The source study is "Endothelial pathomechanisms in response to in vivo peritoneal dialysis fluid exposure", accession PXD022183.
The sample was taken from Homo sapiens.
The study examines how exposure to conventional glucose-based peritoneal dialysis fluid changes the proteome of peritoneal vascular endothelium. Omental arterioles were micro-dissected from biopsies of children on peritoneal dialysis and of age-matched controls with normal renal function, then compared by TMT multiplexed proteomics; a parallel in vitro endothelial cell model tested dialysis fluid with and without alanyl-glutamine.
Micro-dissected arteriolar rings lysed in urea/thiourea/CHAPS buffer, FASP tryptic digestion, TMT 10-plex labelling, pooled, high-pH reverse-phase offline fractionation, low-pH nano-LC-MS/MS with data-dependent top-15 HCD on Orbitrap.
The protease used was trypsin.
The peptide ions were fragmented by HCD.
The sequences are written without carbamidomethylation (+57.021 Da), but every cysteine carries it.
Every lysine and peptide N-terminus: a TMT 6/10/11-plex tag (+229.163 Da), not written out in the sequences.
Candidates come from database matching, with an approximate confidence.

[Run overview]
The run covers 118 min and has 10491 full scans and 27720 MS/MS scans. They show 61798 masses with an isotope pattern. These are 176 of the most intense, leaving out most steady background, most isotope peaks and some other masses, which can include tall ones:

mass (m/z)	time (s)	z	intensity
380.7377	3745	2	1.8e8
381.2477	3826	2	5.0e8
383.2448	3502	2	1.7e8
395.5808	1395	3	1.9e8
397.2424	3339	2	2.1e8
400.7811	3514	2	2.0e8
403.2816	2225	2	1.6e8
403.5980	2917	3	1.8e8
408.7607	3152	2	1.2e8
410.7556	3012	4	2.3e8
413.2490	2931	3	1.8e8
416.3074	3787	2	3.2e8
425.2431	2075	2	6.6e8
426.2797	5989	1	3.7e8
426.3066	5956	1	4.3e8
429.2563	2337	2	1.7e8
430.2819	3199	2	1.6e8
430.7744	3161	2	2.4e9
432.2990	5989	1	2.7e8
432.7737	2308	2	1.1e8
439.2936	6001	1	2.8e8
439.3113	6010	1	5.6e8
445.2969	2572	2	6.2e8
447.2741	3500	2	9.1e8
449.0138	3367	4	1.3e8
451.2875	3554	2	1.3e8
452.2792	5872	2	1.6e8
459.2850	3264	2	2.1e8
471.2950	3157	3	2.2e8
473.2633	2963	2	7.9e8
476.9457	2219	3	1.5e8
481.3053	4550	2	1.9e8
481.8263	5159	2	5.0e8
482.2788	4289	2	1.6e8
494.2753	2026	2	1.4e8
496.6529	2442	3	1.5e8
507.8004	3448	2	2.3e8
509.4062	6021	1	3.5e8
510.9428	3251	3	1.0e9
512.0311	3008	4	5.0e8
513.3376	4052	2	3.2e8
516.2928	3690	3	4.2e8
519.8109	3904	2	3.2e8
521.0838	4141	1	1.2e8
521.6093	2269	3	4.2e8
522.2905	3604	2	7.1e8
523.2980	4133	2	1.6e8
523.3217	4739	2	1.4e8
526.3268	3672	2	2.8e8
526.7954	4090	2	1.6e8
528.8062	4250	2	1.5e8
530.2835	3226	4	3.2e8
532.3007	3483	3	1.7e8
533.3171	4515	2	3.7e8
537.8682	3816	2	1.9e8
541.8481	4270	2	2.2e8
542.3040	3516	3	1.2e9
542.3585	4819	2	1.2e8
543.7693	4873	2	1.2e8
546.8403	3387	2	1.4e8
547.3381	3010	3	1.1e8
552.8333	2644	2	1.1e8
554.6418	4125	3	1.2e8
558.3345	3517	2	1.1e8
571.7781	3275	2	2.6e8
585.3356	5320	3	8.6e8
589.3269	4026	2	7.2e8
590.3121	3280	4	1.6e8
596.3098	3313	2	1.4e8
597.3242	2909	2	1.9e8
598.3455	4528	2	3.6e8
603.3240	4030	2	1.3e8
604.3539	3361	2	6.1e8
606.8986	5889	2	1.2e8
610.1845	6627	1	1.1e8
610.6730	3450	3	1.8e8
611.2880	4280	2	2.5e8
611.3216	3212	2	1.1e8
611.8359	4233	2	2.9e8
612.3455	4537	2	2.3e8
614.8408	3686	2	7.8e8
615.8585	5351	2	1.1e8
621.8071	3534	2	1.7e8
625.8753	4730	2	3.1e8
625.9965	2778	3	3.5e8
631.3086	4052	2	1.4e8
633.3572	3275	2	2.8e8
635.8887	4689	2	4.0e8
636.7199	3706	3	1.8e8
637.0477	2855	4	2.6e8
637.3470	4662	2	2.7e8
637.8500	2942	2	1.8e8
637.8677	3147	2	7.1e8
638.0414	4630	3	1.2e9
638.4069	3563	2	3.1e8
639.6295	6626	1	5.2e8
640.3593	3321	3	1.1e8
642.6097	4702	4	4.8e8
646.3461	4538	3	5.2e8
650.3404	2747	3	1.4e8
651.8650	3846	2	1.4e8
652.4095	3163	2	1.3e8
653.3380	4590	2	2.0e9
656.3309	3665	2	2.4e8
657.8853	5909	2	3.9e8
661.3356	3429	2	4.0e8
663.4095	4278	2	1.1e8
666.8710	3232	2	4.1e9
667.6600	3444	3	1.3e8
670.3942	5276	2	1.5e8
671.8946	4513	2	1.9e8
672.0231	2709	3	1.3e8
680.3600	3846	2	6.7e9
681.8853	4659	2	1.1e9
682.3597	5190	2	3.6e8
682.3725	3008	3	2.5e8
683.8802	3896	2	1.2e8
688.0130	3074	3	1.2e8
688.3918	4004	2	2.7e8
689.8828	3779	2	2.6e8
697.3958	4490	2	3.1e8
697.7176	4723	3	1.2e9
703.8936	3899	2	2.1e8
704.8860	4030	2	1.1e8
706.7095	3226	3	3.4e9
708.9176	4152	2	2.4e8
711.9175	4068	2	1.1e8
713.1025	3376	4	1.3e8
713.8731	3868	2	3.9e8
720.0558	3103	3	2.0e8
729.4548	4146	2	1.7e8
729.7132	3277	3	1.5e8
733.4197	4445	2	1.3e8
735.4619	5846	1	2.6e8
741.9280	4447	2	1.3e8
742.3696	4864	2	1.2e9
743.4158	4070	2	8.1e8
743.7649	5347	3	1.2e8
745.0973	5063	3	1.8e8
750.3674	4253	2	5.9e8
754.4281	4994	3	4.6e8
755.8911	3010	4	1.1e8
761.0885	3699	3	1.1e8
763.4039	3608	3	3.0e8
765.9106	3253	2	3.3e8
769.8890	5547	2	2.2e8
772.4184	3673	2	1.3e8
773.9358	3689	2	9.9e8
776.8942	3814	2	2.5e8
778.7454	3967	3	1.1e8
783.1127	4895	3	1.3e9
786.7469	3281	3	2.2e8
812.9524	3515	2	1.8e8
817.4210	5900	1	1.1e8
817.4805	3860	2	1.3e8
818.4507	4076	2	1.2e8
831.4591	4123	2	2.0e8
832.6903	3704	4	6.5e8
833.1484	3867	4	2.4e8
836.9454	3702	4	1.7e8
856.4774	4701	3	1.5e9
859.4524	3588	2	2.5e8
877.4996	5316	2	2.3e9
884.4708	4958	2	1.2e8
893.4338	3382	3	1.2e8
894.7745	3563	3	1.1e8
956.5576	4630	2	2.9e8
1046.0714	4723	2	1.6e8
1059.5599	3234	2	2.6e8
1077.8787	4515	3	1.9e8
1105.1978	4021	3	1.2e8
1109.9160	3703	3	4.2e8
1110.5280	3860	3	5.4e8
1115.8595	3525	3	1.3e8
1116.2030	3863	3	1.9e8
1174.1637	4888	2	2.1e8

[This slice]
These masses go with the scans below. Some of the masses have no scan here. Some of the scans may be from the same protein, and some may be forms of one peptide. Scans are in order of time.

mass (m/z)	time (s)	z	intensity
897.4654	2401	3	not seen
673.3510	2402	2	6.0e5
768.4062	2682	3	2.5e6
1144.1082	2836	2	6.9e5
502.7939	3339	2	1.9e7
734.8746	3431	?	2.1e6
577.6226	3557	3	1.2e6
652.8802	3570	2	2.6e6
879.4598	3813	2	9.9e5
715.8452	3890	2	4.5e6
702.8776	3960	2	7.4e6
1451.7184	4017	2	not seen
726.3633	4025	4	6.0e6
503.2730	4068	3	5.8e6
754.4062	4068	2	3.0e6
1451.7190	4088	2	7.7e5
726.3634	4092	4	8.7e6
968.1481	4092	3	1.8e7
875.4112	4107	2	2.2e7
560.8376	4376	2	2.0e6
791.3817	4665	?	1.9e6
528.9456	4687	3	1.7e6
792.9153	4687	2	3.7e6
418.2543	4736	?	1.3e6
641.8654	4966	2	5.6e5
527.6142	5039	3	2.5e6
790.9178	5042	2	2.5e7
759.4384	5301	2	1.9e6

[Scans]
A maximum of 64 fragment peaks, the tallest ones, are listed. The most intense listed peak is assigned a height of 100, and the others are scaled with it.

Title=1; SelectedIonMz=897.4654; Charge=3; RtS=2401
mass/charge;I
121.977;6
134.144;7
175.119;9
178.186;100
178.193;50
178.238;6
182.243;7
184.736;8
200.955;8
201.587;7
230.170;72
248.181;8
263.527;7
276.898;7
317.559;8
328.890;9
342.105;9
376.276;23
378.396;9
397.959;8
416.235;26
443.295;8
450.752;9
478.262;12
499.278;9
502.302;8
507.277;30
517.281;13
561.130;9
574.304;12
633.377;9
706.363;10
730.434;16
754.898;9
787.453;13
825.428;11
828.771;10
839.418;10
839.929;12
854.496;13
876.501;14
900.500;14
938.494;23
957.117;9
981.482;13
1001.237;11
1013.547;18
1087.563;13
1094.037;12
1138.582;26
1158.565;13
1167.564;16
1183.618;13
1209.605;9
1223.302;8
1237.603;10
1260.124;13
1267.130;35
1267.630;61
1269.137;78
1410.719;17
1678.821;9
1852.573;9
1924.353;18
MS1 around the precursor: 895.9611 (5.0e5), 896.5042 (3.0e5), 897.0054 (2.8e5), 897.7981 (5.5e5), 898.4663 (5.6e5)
What each peak is:
- 376.28: y1 +K
- 633.38: y4 +AGE
- 730.43: y5 +P
- 787.45: y6 +G
- 900.50: y7 +P[Oxidation]
- 450.75: y7++
- 1013.55: y8 +P[Oxidation]
- 507.28: y8++
- 1183.62: y10 +P[Oxidation]G
- 1087.56: y21++
- 416.24: b2 +GE
- 517.28: b3 +T
- 574.30: b4 +G
- 478.26: b8++
- 1410.72: b13
- 839.42: b16++ +PP[Oxidation]G
- 938.49: b8-NH3
- 1237.60: b11-NH3
- 230.17: cleaved tag
Sequence: GETGPAGRP[Oxidation]GEVGPP[Oxidation]GP[Oxidation]P[Oxidation]GPAGEK
Confidence: favoured, 75%
Source protein: Collagen alpha-1(I) chain (COL1A1, P02452), if the peptide is right

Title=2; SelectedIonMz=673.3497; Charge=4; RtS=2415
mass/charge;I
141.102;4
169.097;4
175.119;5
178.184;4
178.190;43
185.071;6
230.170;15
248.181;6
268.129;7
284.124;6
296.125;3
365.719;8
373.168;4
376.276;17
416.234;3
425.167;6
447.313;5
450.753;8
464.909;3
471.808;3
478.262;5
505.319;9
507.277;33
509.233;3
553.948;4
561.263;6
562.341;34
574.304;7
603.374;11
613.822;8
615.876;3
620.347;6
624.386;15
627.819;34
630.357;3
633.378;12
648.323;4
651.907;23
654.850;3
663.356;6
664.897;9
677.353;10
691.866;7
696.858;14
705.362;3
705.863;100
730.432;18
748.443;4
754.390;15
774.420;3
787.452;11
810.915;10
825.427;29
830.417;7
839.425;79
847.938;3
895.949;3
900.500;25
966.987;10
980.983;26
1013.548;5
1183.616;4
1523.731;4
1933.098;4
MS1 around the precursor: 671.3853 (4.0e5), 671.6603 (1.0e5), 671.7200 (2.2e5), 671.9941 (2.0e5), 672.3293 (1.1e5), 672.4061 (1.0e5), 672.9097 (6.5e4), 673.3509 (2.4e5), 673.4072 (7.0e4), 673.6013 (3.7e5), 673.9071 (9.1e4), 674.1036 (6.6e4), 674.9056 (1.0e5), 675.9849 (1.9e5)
What each peak is:
- 376.28: y1 +K
- 505.32: y2 +E
- 562.34: y3 +G
- 633.38: y4 +A
- 730.43: y5 +P
- 365.72: y5++
- 787.45: y6 +G
- 900.50: y7 +P[Oxidation]
- 450.75: y7++
- 1013.55: y8 +P[Oxidation]
- 507.28: y8++
- 1183.62: y10 +P[Oxidation]G
- 416.23: b2 +GE
- 574.30: b4 +TG
- 478.26: b8++
- 627.82: b11++ +P[Oxidation]GE
- 677.35: b12++ +V
- 705.86: b13++ +G
- 754.39: b14++ +P
- 810.92: b15++ +P[Oxidation]
- 839.43: b16++ +G
- 895.95: b17++ +P[Oxidation]
- 980.98: b19++ +P[Oxidation]G
- 696.86: b13-H2O++
- 830.42: b16-H2O++
- 141.10: internal PA-CO
- 169.10: internal PA
- 268.13: internal GPP[Oxidation]
- 284.12: internal P[Oxidation]GP[Oxidation]
- 509.23: internal P[Oxidation]P[Oxidation]GPAG
- 230.17: cleaved tag
Sequence: GETGPAGRP[Oxidation]GEVGPP[Oxidation]GP[Oxidation]P[Oxidation]GPAGEK
Confidence: favoured, 75%
Source protein: Collagen alpha-1(I) chain (COL1A1, P02452), if the peptide is right

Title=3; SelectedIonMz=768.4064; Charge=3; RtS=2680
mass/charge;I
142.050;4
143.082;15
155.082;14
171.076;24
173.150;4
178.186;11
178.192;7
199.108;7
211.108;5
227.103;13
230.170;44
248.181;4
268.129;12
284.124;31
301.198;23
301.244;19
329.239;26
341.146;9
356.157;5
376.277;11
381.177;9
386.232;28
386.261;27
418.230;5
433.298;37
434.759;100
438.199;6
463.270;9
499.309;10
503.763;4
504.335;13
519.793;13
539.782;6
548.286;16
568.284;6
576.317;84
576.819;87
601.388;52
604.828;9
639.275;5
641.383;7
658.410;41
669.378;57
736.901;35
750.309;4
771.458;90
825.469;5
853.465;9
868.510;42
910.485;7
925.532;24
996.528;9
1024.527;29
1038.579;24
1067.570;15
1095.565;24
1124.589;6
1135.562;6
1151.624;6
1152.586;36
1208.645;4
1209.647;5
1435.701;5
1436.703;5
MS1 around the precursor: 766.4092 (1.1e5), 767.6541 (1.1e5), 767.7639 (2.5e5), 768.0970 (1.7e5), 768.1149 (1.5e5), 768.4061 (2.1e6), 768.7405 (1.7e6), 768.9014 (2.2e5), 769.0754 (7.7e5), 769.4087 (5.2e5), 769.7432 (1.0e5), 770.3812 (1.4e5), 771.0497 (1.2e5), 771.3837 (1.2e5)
What each peak is:
- 376.28: y1 +K
- 433.30: y2 +G
- 504.34: y3 +A
- 601.39: y4 +P
- 301.20: y4++
- 658.41: y5 +G
- 771.46: y6 +P[Oxidation]
- 386.23: y6++
- 868.51: y7 +P
- 434.76: y7++
- 925.53: y8 +G
- 463.27: y8++
- 1038.58: y9 +P[Oxidation]
- 519.79: y9++
- 1151.62: y10 +P[Oxidation]
- 576.32: y10++
- 1208.65: y11 +G
- 604.83: y11++
- 329.24: b1 +V
- 386.26: b2 +G
- 499.31: b3 +P[Oxidation]
- 669.38: b5 +P[Oxidation]G
- 853.47: b7 +PS
- 910.49: b8 +G
- 1024.53: b9 +N
- 1095.57: b10 +A
- 1152.59: b11 +G
- 1435.70: b14 +P[Oxidation]P[Oxidation]G
- 641.38: y5-NH3
- 1135.56: b11-NH3
- 301.24: a1
- 825.47: a7
- 996.53: a9
- 1067.57: a10
- 1124.59: a11
- 143.08: internal GP[Oxidation]-CO
- 155.08: internal GP
- 171.08: internal GP[Oxidation]
- 199.11: internal P[Oxidation]P[Oxidation]-CO
- 211.11: internal PP[Oxidation]
- 227.10: internal P[Oxidation]P[Oxidation]
- 268.13: internal P[Oxidation]GP
- 284.12: internal GP[Oxidation]P[Oxidation]
- 341.15: internal GP[Oxidation]P[Oxidation]G
- 356.16: internal PSGN
- 381.18: internal P[Oxidation]P[Oxidation]GP
- 438.20: internal P[Oxidation]GPP[Oxidation]G
- 230.17: cleaved tag
- 576.82: y10++ 13C
- 1209.65: y11 13C
- 1436.70: b14 13C
Sequence: VGP[Oxidation]P[Oxidation]GPSGNAGP[Oxidation]P[Oxidation]GPP[Oxidation]GPAGK
Confidence: favoured, 75%
Source protein: Collagen alpha-1(I) chain (COL1A1, P02452), if the peptide is right

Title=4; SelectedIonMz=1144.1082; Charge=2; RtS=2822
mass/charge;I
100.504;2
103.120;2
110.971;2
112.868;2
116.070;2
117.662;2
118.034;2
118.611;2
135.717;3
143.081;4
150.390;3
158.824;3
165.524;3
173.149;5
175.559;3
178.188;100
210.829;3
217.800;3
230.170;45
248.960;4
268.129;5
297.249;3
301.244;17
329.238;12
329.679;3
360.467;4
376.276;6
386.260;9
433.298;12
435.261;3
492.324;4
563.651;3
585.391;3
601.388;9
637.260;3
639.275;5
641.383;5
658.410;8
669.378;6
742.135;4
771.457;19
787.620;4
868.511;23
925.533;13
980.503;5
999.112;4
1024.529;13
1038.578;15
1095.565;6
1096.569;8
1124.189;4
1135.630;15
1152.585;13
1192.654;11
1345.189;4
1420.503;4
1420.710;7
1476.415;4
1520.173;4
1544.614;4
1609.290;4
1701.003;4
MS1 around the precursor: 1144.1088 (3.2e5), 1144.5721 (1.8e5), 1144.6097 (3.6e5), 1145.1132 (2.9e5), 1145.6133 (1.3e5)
What each peak is:
- 376.28: y1 +K
- 433.30: y2 +G
- 601.39: y4 +PA
- 658.41: y5 +G
- 771.46: y6 +P[Oxidation]
- 868.51: y7 +P
- 925.53: y8 +G
- 1038.58: y9 +P[Oxidation]
- 1135.63: y10 +P
- 1192.65: y11 +G
- 329.24: b1 +V
- 386.26: b2 +G
- 669.38: b5 +P[Oxidation]P[Oxidation]G
- 1024.53: b9
- 1095.57: b10 +A
- 1152.59: b11 +G
- 641.38: y5-NH3
- 301.24: a1
- 268.13: internal P[Oxidation]GP
- 230.17: cleaved tag
Sequence: VGP[Oxidation]P[Oxidation]GPSGNAGPP[Oxidation]GPP[Oxidation]GPAGK
Confidence: favoured, 70%
Source protein: Collagen alpha-1(I) chain (COL1A1, P02452), if the peptide is right

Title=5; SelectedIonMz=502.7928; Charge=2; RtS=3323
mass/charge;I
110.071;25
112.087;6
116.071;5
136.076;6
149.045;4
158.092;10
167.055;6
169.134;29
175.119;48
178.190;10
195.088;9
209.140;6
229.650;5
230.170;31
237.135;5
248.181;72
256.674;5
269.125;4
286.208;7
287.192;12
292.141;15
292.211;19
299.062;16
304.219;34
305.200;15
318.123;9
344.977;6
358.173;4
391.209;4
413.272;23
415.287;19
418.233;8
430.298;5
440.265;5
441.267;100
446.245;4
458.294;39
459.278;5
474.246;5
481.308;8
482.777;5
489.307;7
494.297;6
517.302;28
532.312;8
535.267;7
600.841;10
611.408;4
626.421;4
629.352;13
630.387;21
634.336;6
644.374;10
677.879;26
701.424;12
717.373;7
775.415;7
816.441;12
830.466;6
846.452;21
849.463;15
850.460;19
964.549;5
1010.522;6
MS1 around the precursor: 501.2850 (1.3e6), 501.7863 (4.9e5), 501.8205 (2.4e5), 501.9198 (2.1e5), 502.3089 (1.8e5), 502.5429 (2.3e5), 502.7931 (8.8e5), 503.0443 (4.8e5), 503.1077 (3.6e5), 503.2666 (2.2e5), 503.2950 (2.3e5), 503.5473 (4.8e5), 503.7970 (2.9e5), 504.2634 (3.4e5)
What each peak is:
- 175.12: y1 +R
- 644.37: y6
- 418.23: b2 +MG
- 517.30: b3 +V
- 630.39: b4 +I
- 701.42: b5 +A
- 830.47: b6 +E
- 158.09: y1-NH3
- 358.17: y3-NH3
- 489.31: a3
- 112.09: imm(R-NH3)
- 230.17: cleaved tag
Sequence: MGVIAER
Confidence: secure, 99%
Source protein: Anoctamin-6 (ANO6, Q4KMQ2)

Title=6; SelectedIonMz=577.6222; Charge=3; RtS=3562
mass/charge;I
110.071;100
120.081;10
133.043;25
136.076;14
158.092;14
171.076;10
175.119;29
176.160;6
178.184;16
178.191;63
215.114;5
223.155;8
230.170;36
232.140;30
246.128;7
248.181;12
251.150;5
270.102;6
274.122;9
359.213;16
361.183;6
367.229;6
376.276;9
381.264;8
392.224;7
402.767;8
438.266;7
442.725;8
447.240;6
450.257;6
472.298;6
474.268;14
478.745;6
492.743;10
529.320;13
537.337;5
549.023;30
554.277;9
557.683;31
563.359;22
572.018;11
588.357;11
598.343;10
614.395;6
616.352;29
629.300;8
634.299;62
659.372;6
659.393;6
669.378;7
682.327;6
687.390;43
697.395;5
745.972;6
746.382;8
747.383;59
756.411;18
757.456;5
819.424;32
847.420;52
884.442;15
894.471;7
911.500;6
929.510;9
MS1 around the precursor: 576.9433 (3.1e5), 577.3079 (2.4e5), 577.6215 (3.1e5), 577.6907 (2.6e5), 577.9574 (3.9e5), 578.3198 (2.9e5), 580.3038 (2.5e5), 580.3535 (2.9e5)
What each peak is:
- 175.12: y1 +R
- 232.14: y2 +G
- 361.18: y3 +E
- 474.27: y4 +L
- 634.30: y5 +C
- 747.38: y6 +L
- 884.44: y7 +H
- 442.73: y7++
- 359.21: b1 +E
- 472.30: b2 +L
- 529.32: b3 +G
- 616.35: b4 +S
- 687.39: b5 +A
- 847.42: b6 +C
- 492.74: b7++ +H
- 629.30: b9++ +LC
- 158.09: y1-NH3
- 215.11: y2-NH3
- 598.34: b4-H2O
- 669.38: b5-H2O
- 588.36: a4
- 659.39: a5
- 819.42: a6
- 223.16: internal HL-CO
- 246.13: internal LC-CO
- 251.15: internal HL
- 274.12: internal LC
- 110.07: imm(H)
- 133.04: imm(C(cam))
- 230.17: cleaved tag
Sequence: ELGSACHLCLEGR
Confidence: secure, 99%
Source protein: Pappalysin-1 (PAPPA, Q13219)

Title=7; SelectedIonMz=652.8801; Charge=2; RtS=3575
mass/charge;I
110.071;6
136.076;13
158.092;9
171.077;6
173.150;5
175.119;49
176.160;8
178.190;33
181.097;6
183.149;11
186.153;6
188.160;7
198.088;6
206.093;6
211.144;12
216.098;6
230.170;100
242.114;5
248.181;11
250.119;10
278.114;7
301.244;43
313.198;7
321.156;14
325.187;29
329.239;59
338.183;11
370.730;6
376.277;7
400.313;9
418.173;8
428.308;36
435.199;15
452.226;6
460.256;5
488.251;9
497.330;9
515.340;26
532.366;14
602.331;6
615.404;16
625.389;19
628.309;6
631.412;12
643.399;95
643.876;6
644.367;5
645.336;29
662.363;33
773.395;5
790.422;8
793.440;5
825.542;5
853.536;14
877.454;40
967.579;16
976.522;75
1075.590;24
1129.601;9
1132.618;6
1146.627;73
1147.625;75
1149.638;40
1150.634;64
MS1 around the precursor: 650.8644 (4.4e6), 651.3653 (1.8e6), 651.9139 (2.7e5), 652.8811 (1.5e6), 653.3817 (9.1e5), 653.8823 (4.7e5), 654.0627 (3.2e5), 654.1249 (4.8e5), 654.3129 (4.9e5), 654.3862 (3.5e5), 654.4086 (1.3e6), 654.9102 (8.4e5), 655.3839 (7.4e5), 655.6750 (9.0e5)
What each peak is:
- 175.12: y1 +R
- 338.18: y2 +Y
- 452.23: y3 +N
- 662.36: y5 +PL
- 790.42: y6 +Q
- 877.45: y7 +S
- 976.52: y8 +V
- 329.24: b1 +V
- 428.31: b2 +V
- 515.34: b3 +S
- 643.40: b4 +Q
- 853.54: b6 +PL
- 967.58: b7 +N
- 158.09: y1-NH3
- 321.16: y2-NH3
- 435.20: y3-NH3
- 645.34: y5-NH3
- 773.40: y6-NH3
- 497.33: b3-H2O
- 625.39: b4-H2O
- 301.24: a1
- 400.31: a2
- 615.40: a4
- 825.54: a6
- 643.88: parent-H2O++
- 644.37: parent-NH3++
- 183.15: internal PL-CO
- 198.09: internal SQ-H2O
- 211.14: internal PL
- 216.10: internal SQ
- 250.12: internal NY-CO
- 278.11: internal NY
- 325.19: internal PLN
- 488.25: internal PLNY
- 136.08: imm(Y)
- 230.17: cleaved tag
Sequence: VVSQPLNYR
Confidence: secure, 99%
Source protein: 4-trimethylaminobutyraldehyde dehydrogenase (ALDH9A1, P49189)

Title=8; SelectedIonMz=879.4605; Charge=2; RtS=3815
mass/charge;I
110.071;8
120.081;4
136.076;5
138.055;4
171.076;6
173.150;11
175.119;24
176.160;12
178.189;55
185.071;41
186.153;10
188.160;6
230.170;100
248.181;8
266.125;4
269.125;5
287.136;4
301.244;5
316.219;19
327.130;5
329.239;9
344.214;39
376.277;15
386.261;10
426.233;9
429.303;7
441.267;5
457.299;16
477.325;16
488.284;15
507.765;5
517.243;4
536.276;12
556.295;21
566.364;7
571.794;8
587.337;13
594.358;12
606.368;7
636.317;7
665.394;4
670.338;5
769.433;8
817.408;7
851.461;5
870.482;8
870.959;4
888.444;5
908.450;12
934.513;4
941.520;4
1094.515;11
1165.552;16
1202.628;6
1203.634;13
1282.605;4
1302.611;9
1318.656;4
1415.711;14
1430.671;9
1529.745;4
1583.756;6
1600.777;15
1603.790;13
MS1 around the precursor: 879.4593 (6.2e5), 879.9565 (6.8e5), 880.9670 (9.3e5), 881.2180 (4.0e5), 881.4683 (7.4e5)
What each peak is:
- 376.28: y1 +K
- 477.33: y2 +T
- 606.37: y3 +E
- 769.43: y4 +Y
- 870.48: y5 +T
- 941.52: y6 +A
- 1202.63: y9 +GGF
- 344.21: b1 +N
- 441.27: b2 +P
- 556.30: b3 +D
- 670.34: b5 +GG
- 817.41: b6 +F
- 888.44: b7 +A
- 316.22: a1
- 327.13: internal PDGG
- 120.08: imm(F)
- 136.08: imm(Y)
- 230.17: cleaved tag
Sequence: NPDGGFATYETK
Confidence: secure, 99%
Source protein: Lanosterol synthase (LSS, P48449)

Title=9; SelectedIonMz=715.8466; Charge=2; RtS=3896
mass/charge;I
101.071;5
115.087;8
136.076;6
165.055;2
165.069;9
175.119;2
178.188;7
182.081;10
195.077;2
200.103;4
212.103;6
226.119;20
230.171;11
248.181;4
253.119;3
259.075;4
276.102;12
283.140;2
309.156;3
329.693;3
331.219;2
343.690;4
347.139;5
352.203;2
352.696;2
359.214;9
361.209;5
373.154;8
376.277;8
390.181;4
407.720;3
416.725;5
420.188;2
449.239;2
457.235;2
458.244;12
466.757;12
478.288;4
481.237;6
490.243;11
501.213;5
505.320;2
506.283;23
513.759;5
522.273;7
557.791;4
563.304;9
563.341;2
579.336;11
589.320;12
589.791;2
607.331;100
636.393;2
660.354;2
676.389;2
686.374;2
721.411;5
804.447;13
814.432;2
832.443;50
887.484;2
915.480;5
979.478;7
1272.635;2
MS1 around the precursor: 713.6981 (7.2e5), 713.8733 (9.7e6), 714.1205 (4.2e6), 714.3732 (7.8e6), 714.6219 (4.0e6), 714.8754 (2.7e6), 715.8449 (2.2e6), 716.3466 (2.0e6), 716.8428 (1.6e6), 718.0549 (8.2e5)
What each peak is:
- 182.08: y1 +Y
- 253.12: y2 +A
- 359.21: b1 +E
- 506.28: b2 +F
- 607.33: b3 +T
- 832.44: b5 +PQ
- 979.48: b6 +M[Oxidation]
- 589.32: b3-H2O
- 686.37: b4-H2O
- 814.43: b5-H2O
- 915.48: b6-CH4SO
- 331.22: a1
- 478.29: a2
- 579.34: a3
- 804.45: a5
- 200.10: internal QA
- 226.12: internal PQ
- 276.10: internal QM[Oxidation]
- 347.14: internal M[Oxidation]QA
- 373.15: internal PQM[Oxidation]
- 501.21: internal PQM[Oxidation]Q
- 101.07: imm(Q)
- 136.08: imm(Y)
- 230.17: cleaved tag
Sequence: EFTPQM[Oxidation]QAAY
Confidence: secure, 99%
Source protein: Hemoglobin subunit delta (HBD, P02042) (or a close relative)

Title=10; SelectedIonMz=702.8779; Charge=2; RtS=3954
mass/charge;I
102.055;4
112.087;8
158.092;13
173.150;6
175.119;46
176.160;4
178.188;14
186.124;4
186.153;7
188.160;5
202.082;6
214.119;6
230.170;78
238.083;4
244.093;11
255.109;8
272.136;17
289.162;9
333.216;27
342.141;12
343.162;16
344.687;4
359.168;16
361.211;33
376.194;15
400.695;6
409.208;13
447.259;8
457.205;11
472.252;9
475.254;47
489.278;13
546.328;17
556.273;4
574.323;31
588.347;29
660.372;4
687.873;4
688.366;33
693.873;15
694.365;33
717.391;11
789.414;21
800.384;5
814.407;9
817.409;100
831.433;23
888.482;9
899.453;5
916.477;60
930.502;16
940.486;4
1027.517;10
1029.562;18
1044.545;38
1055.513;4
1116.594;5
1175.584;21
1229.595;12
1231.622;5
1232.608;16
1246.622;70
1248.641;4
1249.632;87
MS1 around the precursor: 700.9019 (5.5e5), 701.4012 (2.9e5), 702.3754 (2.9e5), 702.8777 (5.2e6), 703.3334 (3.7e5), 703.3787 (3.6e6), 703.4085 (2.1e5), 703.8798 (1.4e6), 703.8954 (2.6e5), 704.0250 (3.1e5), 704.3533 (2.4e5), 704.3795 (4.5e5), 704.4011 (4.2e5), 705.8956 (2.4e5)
What each peak is:
- 175.12: y1 +R
- 289.16: y2 +N
- 376.19: y3 +S
- 489.28: y4 +I
- 588.35: y5 +V
- 717.39: y6 +E
- 831.43: y7 +N
- 930.50: y8 +V
- 1044.55: y9 +N
- 361.21: b1 +M
- 475.25: b2 +N
- 574.32: b3 +V
- 688.37: b4 +N
- 817.41: b5 +E
- 916.48: b6 +V
- 1029.56: b7 +I
- 1116.59: b8 +S
- 158.09: y1-NH3
- 272.14: y2-NH3
- 359.17: y3-NH3
- 472.25: y4-NH3
- 814.41: y7-NH3
- 1027.52: y9-NH3
- 800.38: b5-NH3
- 899.45: b6-NH3
- 333.22: a1
- 447.26: a2
- 546.33: a3
- 660.37: a4
- 789.41: a5
- 888.48: a6
- 693.87: parent-H2O++
- 694.37: parent-NH3++
- 186.12: internal NV-CO
- 202.08: internal SN
- 214.12: internal NV
- 244.09: internal NE
- 343.16: internal VNE
- 457.21: internal NVNE
- 102.06: imm(E)
- 112.09: imm(R-NH3)
- 230.17: cleaved tag
Sequence: MNVNEVISNR
Confidence: secure, 99%
Source protein: Fumarate hydratase, mitochondrial (FH, P07954)

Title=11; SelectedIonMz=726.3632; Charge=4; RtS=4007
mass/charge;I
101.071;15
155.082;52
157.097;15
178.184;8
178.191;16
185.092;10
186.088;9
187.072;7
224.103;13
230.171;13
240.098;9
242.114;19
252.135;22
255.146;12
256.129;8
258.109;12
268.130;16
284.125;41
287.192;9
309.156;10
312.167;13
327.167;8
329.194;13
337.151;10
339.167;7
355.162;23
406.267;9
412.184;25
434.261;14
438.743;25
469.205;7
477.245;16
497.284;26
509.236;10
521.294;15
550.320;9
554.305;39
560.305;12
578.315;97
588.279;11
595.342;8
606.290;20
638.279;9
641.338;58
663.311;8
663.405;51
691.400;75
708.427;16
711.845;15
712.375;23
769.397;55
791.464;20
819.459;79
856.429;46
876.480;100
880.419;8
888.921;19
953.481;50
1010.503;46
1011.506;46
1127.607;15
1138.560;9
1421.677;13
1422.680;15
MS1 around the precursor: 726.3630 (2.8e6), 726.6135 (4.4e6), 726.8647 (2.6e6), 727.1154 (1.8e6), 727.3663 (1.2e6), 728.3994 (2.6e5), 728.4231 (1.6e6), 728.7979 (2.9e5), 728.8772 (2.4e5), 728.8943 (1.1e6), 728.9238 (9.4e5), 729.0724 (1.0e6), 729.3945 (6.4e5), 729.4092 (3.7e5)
What each peak is:
- 329.19: y3 +GPR
- 497.28: y5 +PA
- 554.31: y6 +G
- 641.34: y7 +S
- 712.38: y8 +A
- 769.40: y9 +G
- 856.43: y10 +S
- 953.48: y11 +P
- 477.25: y11++
- 1010.50: y12 +G
- 1138.56: y13 +Q
- 1421.68: y16 +PGE
- 287.19: b1 +G
- 434.26: b2 +F
- 521.29: b3 +S
- 578.32: b4 +G
- 691.40: b5 +L
- 819.46: b6 +Q
- 876.48: b7 +G
- 1127.61: b10 +PPG
- 255.15: y2-NH3
- 312.17: y3-NH3
- 560.31: b4-H2O
- 406.27: a2
- 550.32: a4
- 663.41: a5
- 791.46: a6
- 155.08: internal GP
- 157.10: internal SP-CO
- 185.09: internal SP
- 186.09: internal QG
- 187.07: internal GE
- 224.10: internal GSP-H2O
- 240.10: internal EQ-H2O
- 242.11: internal GSP
- 252.14: internal GPP
- 258.11: internal EQ
- 268.13: internal GPP[Oxidation]
- 284.13: internal PGE
- 309.16: internal GPPG
- 355.16: internal PP[Oxidation]GS
- 412.18: internal PGEQ
- 469.21: internal PGEQG
- 509.24: internal PGPP[Oxidation]GS
- 101.07: imm(Q)
- 230.17: cleaved tag
- 1011.51: y12 13C
- 1422.68: y16 13C
Sequence: GFSGLQGPPGPP[Oxidation]GSPGEQGPSGASGPAGPR
Confidence: uncertain, 50%
Close rivals: GFSGLQGPPGPPGSP[Oxidation]GEQGPSGASGPAGPR - outside chance, 20%
The peaks do not settle the modification site.
Source protein: Collagen alpha-1(I) chain (COL1A1, P02452), if the peptide is right

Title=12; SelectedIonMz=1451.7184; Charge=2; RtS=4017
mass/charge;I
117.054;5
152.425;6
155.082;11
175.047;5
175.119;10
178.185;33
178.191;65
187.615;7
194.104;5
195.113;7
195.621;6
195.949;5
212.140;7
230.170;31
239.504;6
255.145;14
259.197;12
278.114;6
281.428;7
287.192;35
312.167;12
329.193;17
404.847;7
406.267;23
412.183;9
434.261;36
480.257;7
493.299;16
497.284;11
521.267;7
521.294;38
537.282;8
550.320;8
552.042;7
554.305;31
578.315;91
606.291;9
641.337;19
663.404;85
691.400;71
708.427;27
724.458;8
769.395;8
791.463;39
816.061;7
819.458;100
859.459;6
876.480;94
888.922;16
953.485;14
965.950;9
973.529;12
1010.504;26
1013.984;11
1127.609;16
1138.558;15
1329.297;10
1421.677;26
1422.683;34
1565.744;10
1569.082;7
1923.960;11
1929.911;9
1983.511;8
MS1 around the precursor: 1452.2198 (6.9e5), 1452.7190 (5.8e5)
What each peak is:
- 175.12: y1 +R
- 329.19: y3 +GP
- 497.28: y5 +PA
- 554.31: y6 +G
- 641.34: y7 +S
- 769.40: y9 +GA
- 953.49: y11 +PS
- 1010.50: y12 +G
- 1138.56: y13 +Q
- 1421.68: y16 +PGE
- 1565.74: y18 +GS
- 1929.91: y22
- 1013.98: y23++ +P
- 287.19: b1 +G
- 434.26: b2 +F
- 521.29: b3 +S
- 578.32: b4 +G
- 691.40: b5 +L
- 819.46: b6 +Q
- 876.48: b7 +G
- 973.53: b8 +P
- 1127.61: b10 +PG
- 255.15: y2-NH3
- 312.17: y3-NH3
- 480.26: y5-NH3
- 537.28: y6-NH3
- 859.46: b7-NH3
- 259.20: a1
- 406.27: a2
- 493.30: a3
- 550.32: a4
- 663.40: a5
- 791.46: a6
- 155.08: internal GP
- 195.11: internal PP
- 412.18: internal PGEQ
- 230.17: cleaved tag
- 1422.68: y16 13C
Sequence: GFSGLQGPPGPP[Oxidation]GSPGEQGPSGASGPAGPR
Confidence: favoured, 70%
Source protein: Collagen alpha-1(I) chain (COL1A1, P02452), if the peptide is right

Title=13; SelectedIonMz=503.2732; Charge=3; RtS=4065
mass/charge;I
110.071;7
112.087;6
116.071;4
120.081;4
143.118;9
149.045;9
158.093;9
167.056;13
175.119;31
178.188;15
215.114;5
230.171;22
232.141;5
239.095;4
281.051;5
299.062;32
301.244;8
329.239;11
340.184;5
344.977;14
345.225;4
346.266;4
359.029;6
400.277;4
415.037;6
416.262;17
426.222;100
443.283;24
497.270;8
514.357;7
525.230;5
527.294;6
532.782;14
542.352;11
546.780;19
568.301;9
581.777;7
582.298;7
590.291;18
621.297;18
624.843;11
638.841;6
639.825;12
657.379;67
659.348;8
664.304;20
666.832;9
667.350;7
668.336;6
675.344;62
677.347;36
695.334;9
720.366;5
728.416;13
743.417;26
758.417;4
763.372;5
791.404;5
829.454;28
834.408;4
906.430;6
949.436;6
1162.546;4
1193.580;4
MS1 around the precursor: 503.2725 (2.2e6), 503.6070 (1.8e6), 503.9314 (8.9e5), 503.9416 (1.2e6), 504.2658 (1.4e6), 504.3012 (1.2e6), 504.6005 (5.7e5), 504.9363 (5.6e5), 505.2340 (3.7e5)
What each peak is:
- 175.12: y1 +R
- 232.14: y2 +G
- 345.23: y3 +L
- 416.26: y4 +A
- 659.35: y7 +GGE
- 758.42: y8 +V
- 829.45: y9 +A
- 590.29: y12++ +NVD[Cation:Na]
- 329.24: b1 +V
- 443.28: b2 +N
- 542.35: b3 +V
- 158.09: y1-NH3
- 215.11: y2-NH3
- 527.29: y5-H2O
- 949.44: y10-NH3
- 1162.55: y12-NH3
- 581.78: y12-NH3++
- 301.24: a1
- 514.36: a3
- 497.27: parent-H2O+++
- 112.09: imm(R-NH3)
- 230.17: cleaved tag
Sequence: VNVDAVGGEALGR + a sodium ion in place of a proton (+21.982 Da) (site open)
Confidence: probable, 90%
Source protein: Hemoglobin subunit delta (HBD, P02042) (or a close relative)

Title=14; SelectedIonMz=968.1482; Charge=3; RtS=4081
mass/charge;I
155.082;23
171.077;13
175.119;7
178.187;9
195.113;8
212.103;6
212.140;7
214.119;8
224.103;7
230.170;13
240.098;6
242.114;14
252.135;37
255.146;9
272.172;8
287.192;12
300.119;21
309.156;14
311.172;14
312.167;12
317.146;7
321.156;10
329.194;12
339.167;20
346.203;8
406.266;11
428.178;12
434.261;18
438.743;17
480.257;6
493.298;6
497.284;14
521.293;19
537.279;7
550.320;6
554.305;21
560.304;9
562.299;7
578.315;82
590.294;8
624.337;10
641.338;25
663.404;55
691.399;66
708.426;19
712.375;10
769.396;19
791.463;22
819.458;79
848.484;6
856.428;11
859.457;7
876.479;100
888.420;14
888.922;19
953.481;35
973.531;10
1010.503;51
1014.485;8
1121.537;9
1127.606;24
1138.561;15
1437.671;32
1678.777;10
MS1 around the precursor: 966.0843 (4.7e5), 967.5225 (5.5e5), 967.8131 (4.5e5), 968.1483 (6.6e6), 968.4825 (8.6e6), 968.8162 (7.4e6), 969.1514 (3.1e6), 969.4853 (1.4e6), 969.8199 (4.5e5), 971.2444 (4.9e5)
What each peak is:
- 175.12: y1 +R
- 272.17: y2 +P
- 329.19: y3 +G
- 497.28: y5 +PA
- 554.31: y6 +G
- 641.34: y7 +S
- 712.38: y8 +A
- 769.40: y9 +G
- 856.43: y10 +S
- 953.48: y11 +P
- 1010.50: y12 +G
- 1138.56: y13 +Q
- 1437.67: y16 +P[Oxidation]GE
- 1678.78: y19 +PGS
- 888.42: y20++ +P
- 287.19: b1 +G
- 434.26: b2 +F
- 521.29: b3 +S
- 578.32: b4 +G
- 691.40: b5 +L
- 819.46: b6 +Q
- 876.48: b7 +G
- 973.53: b8 +P
- 1127.61: b10 +PG
- 255.15: y2-NH3
- 312.17: y3-NH3
- 480.26: y5-NH3
- 537.28: y6-NH3
- 1121.54: y13-NH3
- 560.30: b4-H2O
- 859.46: b7-NH3
- 406.27: a2
- 493.30: a3
- 550.32: a4
- 663.40: a5
- 791.46: a6
- 848.48: a7
- 155.08: internal GP
- 171.08: internal P[Oxidation]G
- 195.11: internal PP
- 224.10: internal PGS-H2O
- 242.11: internal PGS
- 252.14: internal GPP
- 300.12: internal P[Oxidation]GE
- 309.16: internal GPPG
- 339.17: internal PPGS
- 428.18: internal P[Oxidation]GEQ
- 230.17: cleaved tag
- 888.92: y20++ 13C
Sequence: GFSGLQGPPGPPGSP[Oxidation]GEQGPSGASGPAGPR
Confidence: favoured, 65%
Close rivals: GFSGLQGPPGPP[Oxidation]GSPGEQGPSGASGPAGPR - outside chance, 5%
The peaks do not settle the modification site.
Source protein: Collagen alpha-1(I) chain (COL1A1, P02452), if the peptide is right

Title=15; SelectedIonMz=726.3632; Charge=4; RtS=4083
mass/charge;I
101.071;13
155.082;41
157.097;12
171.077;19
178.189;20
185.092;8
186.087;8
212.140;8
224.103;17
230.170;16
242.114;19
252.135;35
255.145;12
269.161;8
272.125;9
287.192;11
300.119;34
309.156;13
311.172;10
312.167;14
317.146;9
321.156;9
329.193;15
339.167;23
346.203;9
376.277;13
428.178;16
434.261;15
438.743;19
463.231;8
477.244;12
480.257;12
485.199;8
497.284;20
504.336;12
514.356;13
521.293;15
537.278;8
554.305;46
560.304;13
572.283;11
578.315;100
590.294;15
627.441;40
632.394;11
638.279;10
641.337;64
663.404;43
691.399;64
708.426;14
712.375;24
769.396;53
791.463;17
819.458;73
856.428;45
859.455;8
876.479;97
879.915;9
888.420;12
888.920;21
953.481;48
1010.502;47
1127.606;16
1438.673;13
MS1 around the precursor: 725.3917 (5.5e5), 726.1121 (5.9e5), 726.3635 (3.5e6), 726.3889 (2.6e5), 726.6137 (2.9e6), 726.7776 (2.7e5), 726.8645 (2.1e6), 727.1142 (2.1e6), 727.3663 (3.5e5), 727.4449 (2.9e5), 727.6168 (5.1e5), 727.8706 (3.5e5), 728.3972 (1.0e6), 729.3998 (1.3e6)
What each peak is:
- 329.19: y3 +GPR
- 497.28: y5 +PA
- 554.31: y6 +G
- 641.34: y7 +S
- 712.38: y8 +A
- 769.40: y9 +G
- 856.43: y10 +S
- 953.48: y11 +P
- 477.24: y11++
- 1010.50: y12 +G
- 888.42: y20++
- 287.19: b1 +G
- 434.26: b2 +F
- 521.29: b3 +S
- 578.32: b4 +G
- 691.40: b5 +L
- 819.46: b6 +Q
- 876.48: b7 +G
- 1127.61: b10 +PPG
- 255.15: y2-NH3
- 312.17: y3-NH3
- 480.26: y5-NH3
- 537.28: y6-NH3
- 879.92: y20-NH3++
- 560.30: b4-H2O
- 859.46: b7-NH3
- 663.40: a5
- 791.46: a6
- 155.08: internal GP
- 157.10: internal PS-CO
- 171.08: internal P[Oxidation]G
- 185.09: internal PS
- 186.09: internal QG
- 224.10: internal PGS-H2O
- 242.11: internal PGS
- 252.14: internal GPP
- 300.12: internal P[Oxidation]GE
- 309.16: internal GPPG
- 339.17: internal PPGS
- 428.18: internal P[Oxidation]GEQ
- 485.20: internal P[Oxidation]GEQG
- 101.07: imm(Q)
- 230.17: cleaved tag
- 888.92: y20++ 13C
Sequence: GFSGLQGPPGPPGSP[Oxidation]GEQGPSGASGPAGPR
Confidence: outside chance, 35%
Close rivals: GFSGLQGPPGPP[Oxidation]GSPGEQGPSGASGPAGPR - outside chance, 35%
The peaks do not settle the modification site.
Source protein: Collagen alpha-1(I) chain (COL1A1, P02452), if the peptide is right

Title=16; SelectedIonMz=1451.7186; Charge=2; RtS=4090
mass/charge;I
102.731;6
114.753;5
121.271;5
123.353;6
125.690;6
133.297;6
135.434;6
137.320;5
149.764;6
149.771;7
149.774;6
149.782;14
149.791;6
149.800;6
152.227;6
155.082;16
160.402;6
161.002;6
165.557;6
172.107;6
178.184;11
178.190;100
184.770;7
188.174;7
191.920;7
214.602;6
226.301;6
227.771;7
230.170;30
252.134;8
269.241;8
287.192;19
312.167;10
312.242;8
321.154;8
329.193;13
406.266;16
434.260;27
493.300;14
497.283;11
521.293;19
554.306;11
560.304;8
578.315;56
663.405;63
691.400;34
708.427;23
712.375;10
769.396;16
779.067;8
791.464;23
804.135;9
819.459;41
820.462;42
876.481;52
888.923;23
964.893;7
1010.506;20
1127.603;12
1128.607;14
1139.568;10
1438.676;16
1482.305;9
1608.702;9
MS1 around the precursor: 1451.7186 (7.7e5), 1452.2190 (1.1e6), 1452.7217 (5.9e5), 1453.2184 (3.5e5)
What each peak is:
- 329.19: y3 +GPR
- 497.28: y5 +PA
- 554.31: y6 +G
- 712.38: y8 +AS
- 769.40: y9 +G
- 1010.51: y12 +GPS
- 287.19: b1 +G
- 434.26: b2 +F
- 521.29: b3 +S
- 578.32: b4 +G
- 691.40: b5 +L
- 819.46: b6 +Q
- 876.48: b7 +G
- 1127.60: b10 +PPG
- 312.17: y3-NH3
- 560.30: b4-H2O
- 406.27: a2
- 493.30: a3
- 663.41: a5
- 791.46: a6
- 252.13: internal GPP
- 230.17: cleaved tag
- 820.46: b6 13C
- 1128.61: b10 13C
Sequence: GFSGLQGPPGPP[Oxidation]GSPGEQGPSGASGPAGPR
Confidence: outside chance, 20%
Close rivals: GFSGLQGPPGPPGSP[Oxidation]GEQGPSGASGPAGPR - outside chance, 20%
The peaks do not settle the modification site.
Source protein: Collagen alpha-1(I) chain (COL1A1, P02452), if the peptide is right

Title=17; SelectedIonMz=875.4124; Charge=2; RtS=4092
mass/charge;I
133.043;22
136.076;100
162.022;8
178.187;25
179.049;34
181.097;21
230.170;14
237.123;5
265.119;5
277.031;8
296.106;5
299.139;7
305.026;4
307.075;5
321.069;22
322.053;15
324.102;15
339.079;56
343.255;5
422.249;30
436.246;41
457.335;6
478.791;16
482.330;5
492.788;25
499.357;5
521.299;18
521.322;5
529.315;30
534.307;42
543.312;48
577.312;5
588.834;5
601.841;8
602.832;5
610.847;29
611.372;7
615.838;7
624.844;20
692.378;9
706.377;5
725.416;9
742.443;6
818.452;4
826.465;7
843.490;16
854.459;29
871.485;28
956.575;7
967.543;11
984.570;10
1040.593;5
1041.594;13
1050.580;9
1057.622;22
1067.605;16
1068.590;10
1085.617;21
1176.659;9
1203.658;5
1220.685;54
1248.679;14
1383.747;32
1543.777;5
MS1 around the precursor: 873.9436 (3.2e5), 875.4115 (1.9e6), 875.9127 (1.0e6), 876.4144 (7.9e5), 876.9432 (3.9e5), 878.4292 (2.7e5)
What each peak is:
- 179.05: y1 +C
- 339.08: y2 +C
- 343.26: b1 +L
- 499.36: b2 +R
- 742.44: b4 +EN
- 871.49: b5 +E
- 436.25: b5++
- 984.57: b6 +L
- 492.79: b6++
- 1085.62: b7 +T
- 543.31: b7++
- 1248.68: b8 +Y
- 624.84: b8++
- 706.38: b9++ +Y
- 321.07: y2-H2O
- 482.33: b2-NH3
- 611.37: b3-NH3
- 725.42: b4-NH3
- 854.46: b5-NH3
- 967.54: b6-NH3
- 1067.61: b7-H2O
- 1068.59: b7-NH3
- 534.31: b7-H2O++
- 615.84: b8-H2O++
- 843.49: a5
- 956.58: a6
- 1057.62: a7
- 1220.69: a8
- 237.12: internal TY-CO
- 265.12: internal TY
- 296.11: internal YC-CO
- 324.10: internal YC
- 133.04: imm(C(cam))
- 136.08: imm(Y)
- 230.17: cleaved tag
Sequence: LRENELTYYCC
Confidence: secure, 99%
Source protein: CD59 glycoprotein (CD59, P13987)

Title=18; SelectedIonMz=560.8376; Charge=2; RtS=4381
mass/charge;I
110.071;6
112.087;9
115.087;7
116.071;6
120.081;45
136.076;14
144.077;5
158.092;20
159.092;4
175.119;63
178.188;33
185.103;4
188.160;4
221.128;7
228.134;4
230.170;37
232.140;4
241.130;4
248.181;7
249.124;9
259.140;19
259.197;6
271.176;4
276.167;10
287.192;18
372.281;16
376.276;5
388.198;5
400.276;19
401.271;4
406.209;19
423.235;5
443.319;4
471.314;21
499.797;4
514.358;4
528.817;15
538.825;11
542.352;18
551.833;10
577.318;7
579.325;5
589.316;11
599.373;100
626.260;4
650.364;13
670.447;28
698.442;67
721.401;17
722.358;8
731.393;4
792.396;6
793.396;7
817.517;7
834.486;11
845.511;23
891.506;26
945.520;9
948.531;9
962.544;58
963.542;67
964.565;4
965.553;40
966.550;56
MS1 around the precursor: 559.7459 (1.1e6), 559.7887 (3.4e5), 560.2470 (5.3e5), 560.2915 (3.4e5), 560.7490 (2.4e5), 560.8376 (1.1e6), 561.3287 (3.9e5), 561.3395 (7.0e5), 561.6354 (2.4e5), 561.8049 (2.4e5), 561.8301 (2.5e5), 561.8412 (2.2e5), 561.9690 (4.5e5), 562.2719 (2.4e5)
What each peak is:
- 175.12: y1 +R
- 276.17: y2 +T
- 423.24: y3 +F
- 579.33: y5 +GV
- 650.36: y6 +A
- 721.40: y7 +A
- 834.49: y8 +L
- 287.19: b1 +G
- 400.28: b2 +L
- 471.31: b3 +A
- 542.35: b4 +A
- 599.37: b5 +G
- 698.44: b6 +V
- 845.51: b7 +F
- 158.09: y1-NH3
- 259.14: y2-NH3
- 406.21: y3-NH3
- 259.20: a1
- 372.28: a2
- 443.32: a3
- 514.36: a4
- 670.45: a6
- 817.52: a7
- 551.83: parent-H2O++
- 221.13: internal FT-CO
- 228.13: internal AGV
- 249.12: internal FT
- 112.09: imm(R-NH3)
- 120.08: imm(F)
- 230.17: cleaved tag
Sequence: GLAAGVFTR
Confidence: secure, 99%
Source protein: 4-trimethylaminobutyraldehyde dehydrogenase (ALDH9A1, P49189)

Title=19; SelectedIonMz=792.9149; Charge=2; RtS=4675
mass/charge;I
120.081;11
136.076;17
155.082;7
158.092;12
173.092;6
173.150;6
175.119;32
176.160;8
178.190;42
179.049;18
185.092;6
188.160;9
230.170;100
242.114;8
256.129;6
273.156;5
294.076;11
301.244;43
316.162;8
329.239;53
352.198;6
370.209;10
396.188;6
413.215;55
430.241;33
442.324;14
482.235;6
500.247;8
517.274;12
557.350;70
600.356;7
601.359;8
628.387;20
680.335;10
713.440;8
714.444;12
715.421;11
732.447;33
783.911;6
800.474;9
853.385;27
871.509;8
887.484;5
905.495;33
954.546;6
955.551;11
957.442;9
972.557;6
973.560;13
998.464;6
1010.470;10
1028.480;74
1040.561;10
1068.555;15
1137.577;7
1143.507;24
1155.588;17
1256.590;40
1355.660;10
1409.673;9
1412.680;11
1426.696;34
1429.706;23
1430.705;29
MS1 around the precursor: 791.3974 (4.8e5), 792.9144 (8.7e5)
What each peak is:
- 175.12: y1 +R
- 430.24: y4 +PGT
- 517.27: y5 +S
- 680.34: y6 +Y
- 957.44: y8 +SW[Trp->Kynurenin]
- 1028.48: y9 +A
- 1143.51: y10 +D
- 1256.59: y11 +L
- 329.24: b1 +V
- 442.32: b2 +L
- 557.35: b3 +D
- 628.39: b4 +A
- 715.42: b5 +S
- 905.50: b6 +W[Trp->Kynurenin]
- 1068.56: b7 +Y
- 1155.59: b8 +S
- 158.09: y1-NH3
- 316.16: y3-NH3
- 413.22: y4-NH3
- 500.25: y5-NH3
- 853.39: y7-NH3
- 1010.47: y9-H2O
- 887.48: b6-H2O
- 1137.58: b8-H2O
- 301.24: a1
- 1040.56: a7
- 783.91: parent-H2O++
- 155.08: internal PG
- 185.09: internal SP
- 242.11: internal SPG
- 256.13: internal PGT
- 136.08: imm(Y)
- 230.17: cleaved tag
Sequence: VLDASW[Trp->Kynurenin]YSPGTR
Confidence: probable, 90%
Source protein: Thiosulfate sulfurtransferase (TST, Q16762)

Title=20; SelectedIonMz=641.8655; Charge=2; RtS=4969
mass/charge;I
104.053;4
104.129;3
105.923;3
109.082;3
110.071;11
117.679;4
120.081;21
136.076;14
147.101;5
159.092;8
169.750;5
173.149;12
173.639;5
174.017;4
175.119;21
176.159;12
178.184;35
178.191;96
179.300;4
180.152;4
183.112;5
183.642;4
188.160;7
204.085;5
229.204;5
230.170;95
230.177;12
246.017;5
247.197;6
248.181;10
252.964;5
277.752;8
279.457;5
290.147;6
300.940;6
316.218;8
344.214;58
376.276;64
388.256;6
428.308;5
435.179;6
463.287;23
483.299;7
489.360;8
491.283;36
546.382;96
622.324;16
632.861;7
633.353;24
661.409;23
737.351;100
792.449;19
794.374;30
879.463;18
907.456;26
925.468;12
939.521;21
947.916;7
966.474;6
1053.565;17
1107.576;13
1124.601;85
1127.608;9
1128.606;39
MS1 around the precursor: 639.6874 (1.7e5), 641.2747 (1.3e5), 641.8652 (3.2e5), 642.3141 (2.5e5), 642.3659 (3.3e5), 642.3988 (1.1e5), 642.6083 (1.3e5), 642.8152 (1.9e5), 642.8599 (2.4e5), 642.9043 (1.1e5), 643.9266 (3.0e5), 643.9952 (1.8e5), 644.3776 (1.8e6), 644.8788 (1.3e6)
What each peak is:
- 376.28: y1 +K
- 489.36: y2 +L
- 546.38: y3 +G
- 661.41: y4 +D
- 792.45: y5 +M
- 939.52: y6 +F
- 344.21: b1 +N
- 491.28: b2 +F
- 622.32: b3 +M
- 737.35: b4 +D
- 794.37: b5 +G
- 907.46: b6 +L
- 316.22: a1
- 463.29: a2
- 879.46: a6
- 632.86: parent-H2O++
- 633.35: parent-NH3++
- 104.05: imm(M)
- 120.08: imm(F)
- 230.17: cleaved tag
Sequence: NFMDGLK
Confidence: secure, 99%
Source protein: Calponin-1 (CNN1, P51911)

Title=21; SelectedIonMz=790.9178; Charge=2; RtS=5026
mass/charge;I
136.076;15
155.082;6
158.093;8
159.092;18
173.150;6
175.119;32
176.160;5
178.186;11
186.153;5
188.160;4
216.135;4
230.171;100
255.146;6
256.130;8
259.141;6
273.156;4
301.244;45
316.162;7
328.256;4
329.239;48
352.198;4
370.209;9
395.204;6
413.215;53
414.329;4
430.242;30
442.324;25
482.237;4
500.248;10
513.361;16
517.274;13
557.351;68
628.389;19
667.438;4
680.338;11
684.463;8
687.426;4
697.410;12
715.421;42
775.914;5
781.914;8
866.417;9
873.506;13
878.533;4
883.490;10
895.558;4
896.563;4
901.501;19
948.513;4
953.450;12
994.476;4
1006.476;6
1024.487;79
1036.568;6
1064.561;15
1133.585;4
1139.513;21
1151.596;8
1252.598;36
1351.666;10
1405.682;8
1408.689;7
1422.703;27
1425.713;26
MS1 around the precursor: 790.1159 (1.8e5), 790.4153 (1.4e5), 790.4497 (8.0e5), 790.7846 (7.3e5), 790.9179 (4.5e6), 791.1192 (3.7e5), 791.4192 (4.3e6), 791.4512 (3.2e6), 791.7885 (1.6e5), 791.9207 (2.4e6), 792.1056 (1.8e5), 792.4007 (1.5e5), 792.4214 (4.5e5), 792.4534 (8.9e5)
Compared with scan 19, this peptide measures about 3.99 Da lighter. The peaks in common include that scan's b2, b3, b4, b5, y1, y4, y5 and y6. Shifted by that mass: scan 19's b6 to 901.50, b7 to 1064.56, b8 to 1151.60, y8 to 953.45, y9 to 1024.49.
What each peak is:
- 175.12: y1 +R
- 430.24: y4 +PGT
- 517.27: y5 +S
- 680.34: y6 +Y
- 866.42: y7 +W
- 953.45: y8 +S
- 1024.49: y9 +A
- 1139.51: y10 +D
- 1252.60: y11 +L
- 329.24: b1 +V
- 442.32: b2 +L
- 557.35: b3 +D
- 628.39: b4 +A
- 715.42: b5 +S
- 901.50: b6 +W
- 1064.56: b7 +Y
- 1151.60: b8 +S
- 158.09: y1-NH3
- 259.14: y2-NH3
- 316.16: y3-NH3
- 413.22: y4-NH3
- 500.25: y5-NH3
- 1006.48: y9-H2O
- 697.41: b5-H2O
- 883.49: b6-H2O
- 1133.59: b8-H2O
- 301.24: a1
- 414.33: a2
- 687.43: a5
- 873.51: a6
- 1036.57: a7
- 781.91: parent-H2O++
- 155.08: internal PG
- 256.13: internal PGT
- 136.08: imm(Y)
- 159.09: imm(W)
- 230.17: cleaved tag
Sequence: VLDASWYSPGTR
Confidence: secure, 99%
Source protein: Thiosulfate sulfurtransferase (TST, Q16762)

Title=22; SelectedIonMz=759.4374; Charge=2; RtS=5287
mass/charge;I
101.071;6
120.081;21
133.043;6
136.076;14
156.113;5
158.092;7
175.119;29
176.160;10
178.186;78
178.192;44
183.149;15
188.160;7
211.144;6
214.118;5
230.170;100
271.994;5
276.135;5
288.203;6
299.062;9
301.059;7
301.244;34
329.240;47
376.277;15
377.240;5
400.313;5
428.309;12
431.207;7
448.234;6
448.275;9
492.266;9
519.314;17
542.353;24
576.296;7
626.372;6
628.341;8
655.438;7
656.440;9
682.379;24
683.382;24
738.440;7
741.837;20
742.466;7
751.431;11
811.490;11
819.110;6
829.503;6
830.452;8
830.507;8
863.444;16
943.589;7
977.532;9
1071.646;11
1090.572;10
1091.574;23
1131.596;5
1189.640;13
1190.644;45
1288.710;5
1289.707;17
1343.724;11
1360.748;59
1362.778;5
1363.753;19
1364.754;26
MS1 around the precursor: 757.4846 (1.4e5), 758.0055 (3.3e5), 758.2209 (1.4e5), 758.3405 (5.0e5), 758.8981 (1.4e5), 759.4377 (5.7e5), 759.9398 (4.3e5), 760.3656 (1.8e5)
What each peak is:
- 175.12: y1 +R
- 288.20: y2 +L
- 448.23: y3 +C
- 576.30: y4 +Q
- 863.44: y7 +SSL
- 1090.57: y9 +NI
- 1189.64: y10 +V
- 329.24: b1 +V
- 428.31: b2 +V
- 542.35: b3 +N
- 655.44: b4 +I
- 742.47: b5 +S
- 829.50: b6 +S
- 158.09: y1-NH3
- 431.21: y3-NH3
- 811.49: b6-H2O
- 301.24: a1
- 400.31: a2
- 101.07: imm(Q)
- 133.04: imm(C(cam))
- 230.17: cleaved tag
Sequence: VVNISSLQCLR
Confidence: secure, 99%
Source protein: Carbonyl reductase [NADPH] 3 (CBR3, O75828)

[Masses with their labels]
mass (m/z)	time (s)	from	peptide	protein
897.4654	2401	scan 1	GETGPAGRP[Oxidation]GEVGPP[Oxidation]GP[Oxidation]P[Oxidation]GPAGEK (uncertain)	COL1A1, if the peptide is right
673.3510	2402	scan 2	GETGPAGRP[Oxidation]GEVGPP[Oxidation]GP[Oxidation]P[Oxidation]GPAGEK (uncertain)	COL1A1, if the peptide is right
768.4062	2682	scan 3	VGP[Oxidation]P[Oxidation]GPSGNAGP[Oxidation]P[Oxidation]GPP[Oxidation]GPAGK (uncertain)	COL1A1, if the peptide is right
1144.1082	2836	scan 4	VGP[Oxidation]P[Oxidation]GPSGNAGPP[Oxidation]GPP[Oxidation]GPAGK (uncertain)	COL1A1, if the peptide is right
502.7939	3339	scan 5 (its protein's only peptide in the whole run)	MGVIAER	ANO6 (rests on one peptide)
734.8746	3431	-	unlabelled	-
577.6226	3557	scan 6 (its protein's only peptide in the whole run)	ELGSACHLCLEGR	PAPPA (rests on one peptide)
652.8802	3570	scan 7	VVSQPLNYR	ALDH9A1
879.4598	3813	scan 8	NPDGGFATYETK	LSS
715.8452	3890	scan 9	EFTPQM[Oxidation]QAAY	HBD (or a close relative)
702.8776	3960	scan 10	MNVNEVISNR	FH
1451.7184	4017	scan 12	GFSGLQGPPGPP[Oxidation]GSPGEQGPSGASGPAGPR (uncertain)	COL1A1, if the peptide is right
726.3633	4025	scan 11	GFSGLQGPPGPP[Oxidation]GSPGEQGPSGASGPAGPR (only a guess)	COL1A1, if the peptide is right
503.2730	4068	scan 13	VNVDAVGGEALGR, carrying a sodium ion in place of a proton (+21.982 Da) at an undetermined site	HBD (or a close relative)
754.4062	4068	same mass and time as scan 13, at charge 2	VNVDAVGGEALGR + a sodium ion in place of a proton (+21.982 Da) (site open)	HBD (or a close relative)
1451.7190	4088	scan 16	GFSGLQGPPGPP[Oxidation]GSPGEQGPSGASGPAGPR (only a guess)	COL1A1, if the peptide is right
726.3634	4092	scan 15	GFSGLQGPPGPPGSP[Oxidation]GEQGPSGASGPAGPR (only a guess)	COL1A1, if the peptide is right
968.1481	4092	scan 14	GFSGLQGPPGPPGSP[Oxidation]GEQGPSGASGPAGPR (uncertain)	COL1A1, if the peptide is right
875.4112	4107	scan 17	LRENELTYYCC	CD59
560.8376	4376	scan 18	GLAAGVFTR	ALDH9A1
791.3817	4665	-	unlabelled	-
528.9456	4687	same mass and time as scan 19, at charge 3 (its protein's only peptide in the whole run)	VLDASW[Trp->Kynurenin]YSPGTR	TST (rests on one peptide)
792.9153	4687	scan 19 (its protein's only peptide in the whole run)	VLDASW[Trp->Kynurenin]YSPGTR	TST (rests on one peptide)
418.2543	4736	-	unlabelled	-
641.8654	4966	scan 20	NFMDGLK	CNN1
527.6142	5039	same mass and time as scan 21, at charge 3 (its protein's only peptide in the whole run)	VLDASWYSPGTR	TST (rests on one peptide)
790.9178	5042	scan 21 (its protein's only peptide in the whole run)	VLDASWYSPGTR	TST (rests on one peptide)
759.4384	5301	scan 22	VVNISSLQCLR	CBR3

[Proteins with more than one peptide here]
- Scans 7 and 18: 2 peptides of 4-trimethylaminobutyraldehyde dehydrogenase (ALDH9A1, P49189). These scans cover residues 7-15 and 418-426 of its 494 residues.
- Scans 9 and 13: 2 peptides of Hemoglobin subunit delta (HBD, P02042). These scans cover residues 19-31 and 122-131 of its 147 residues.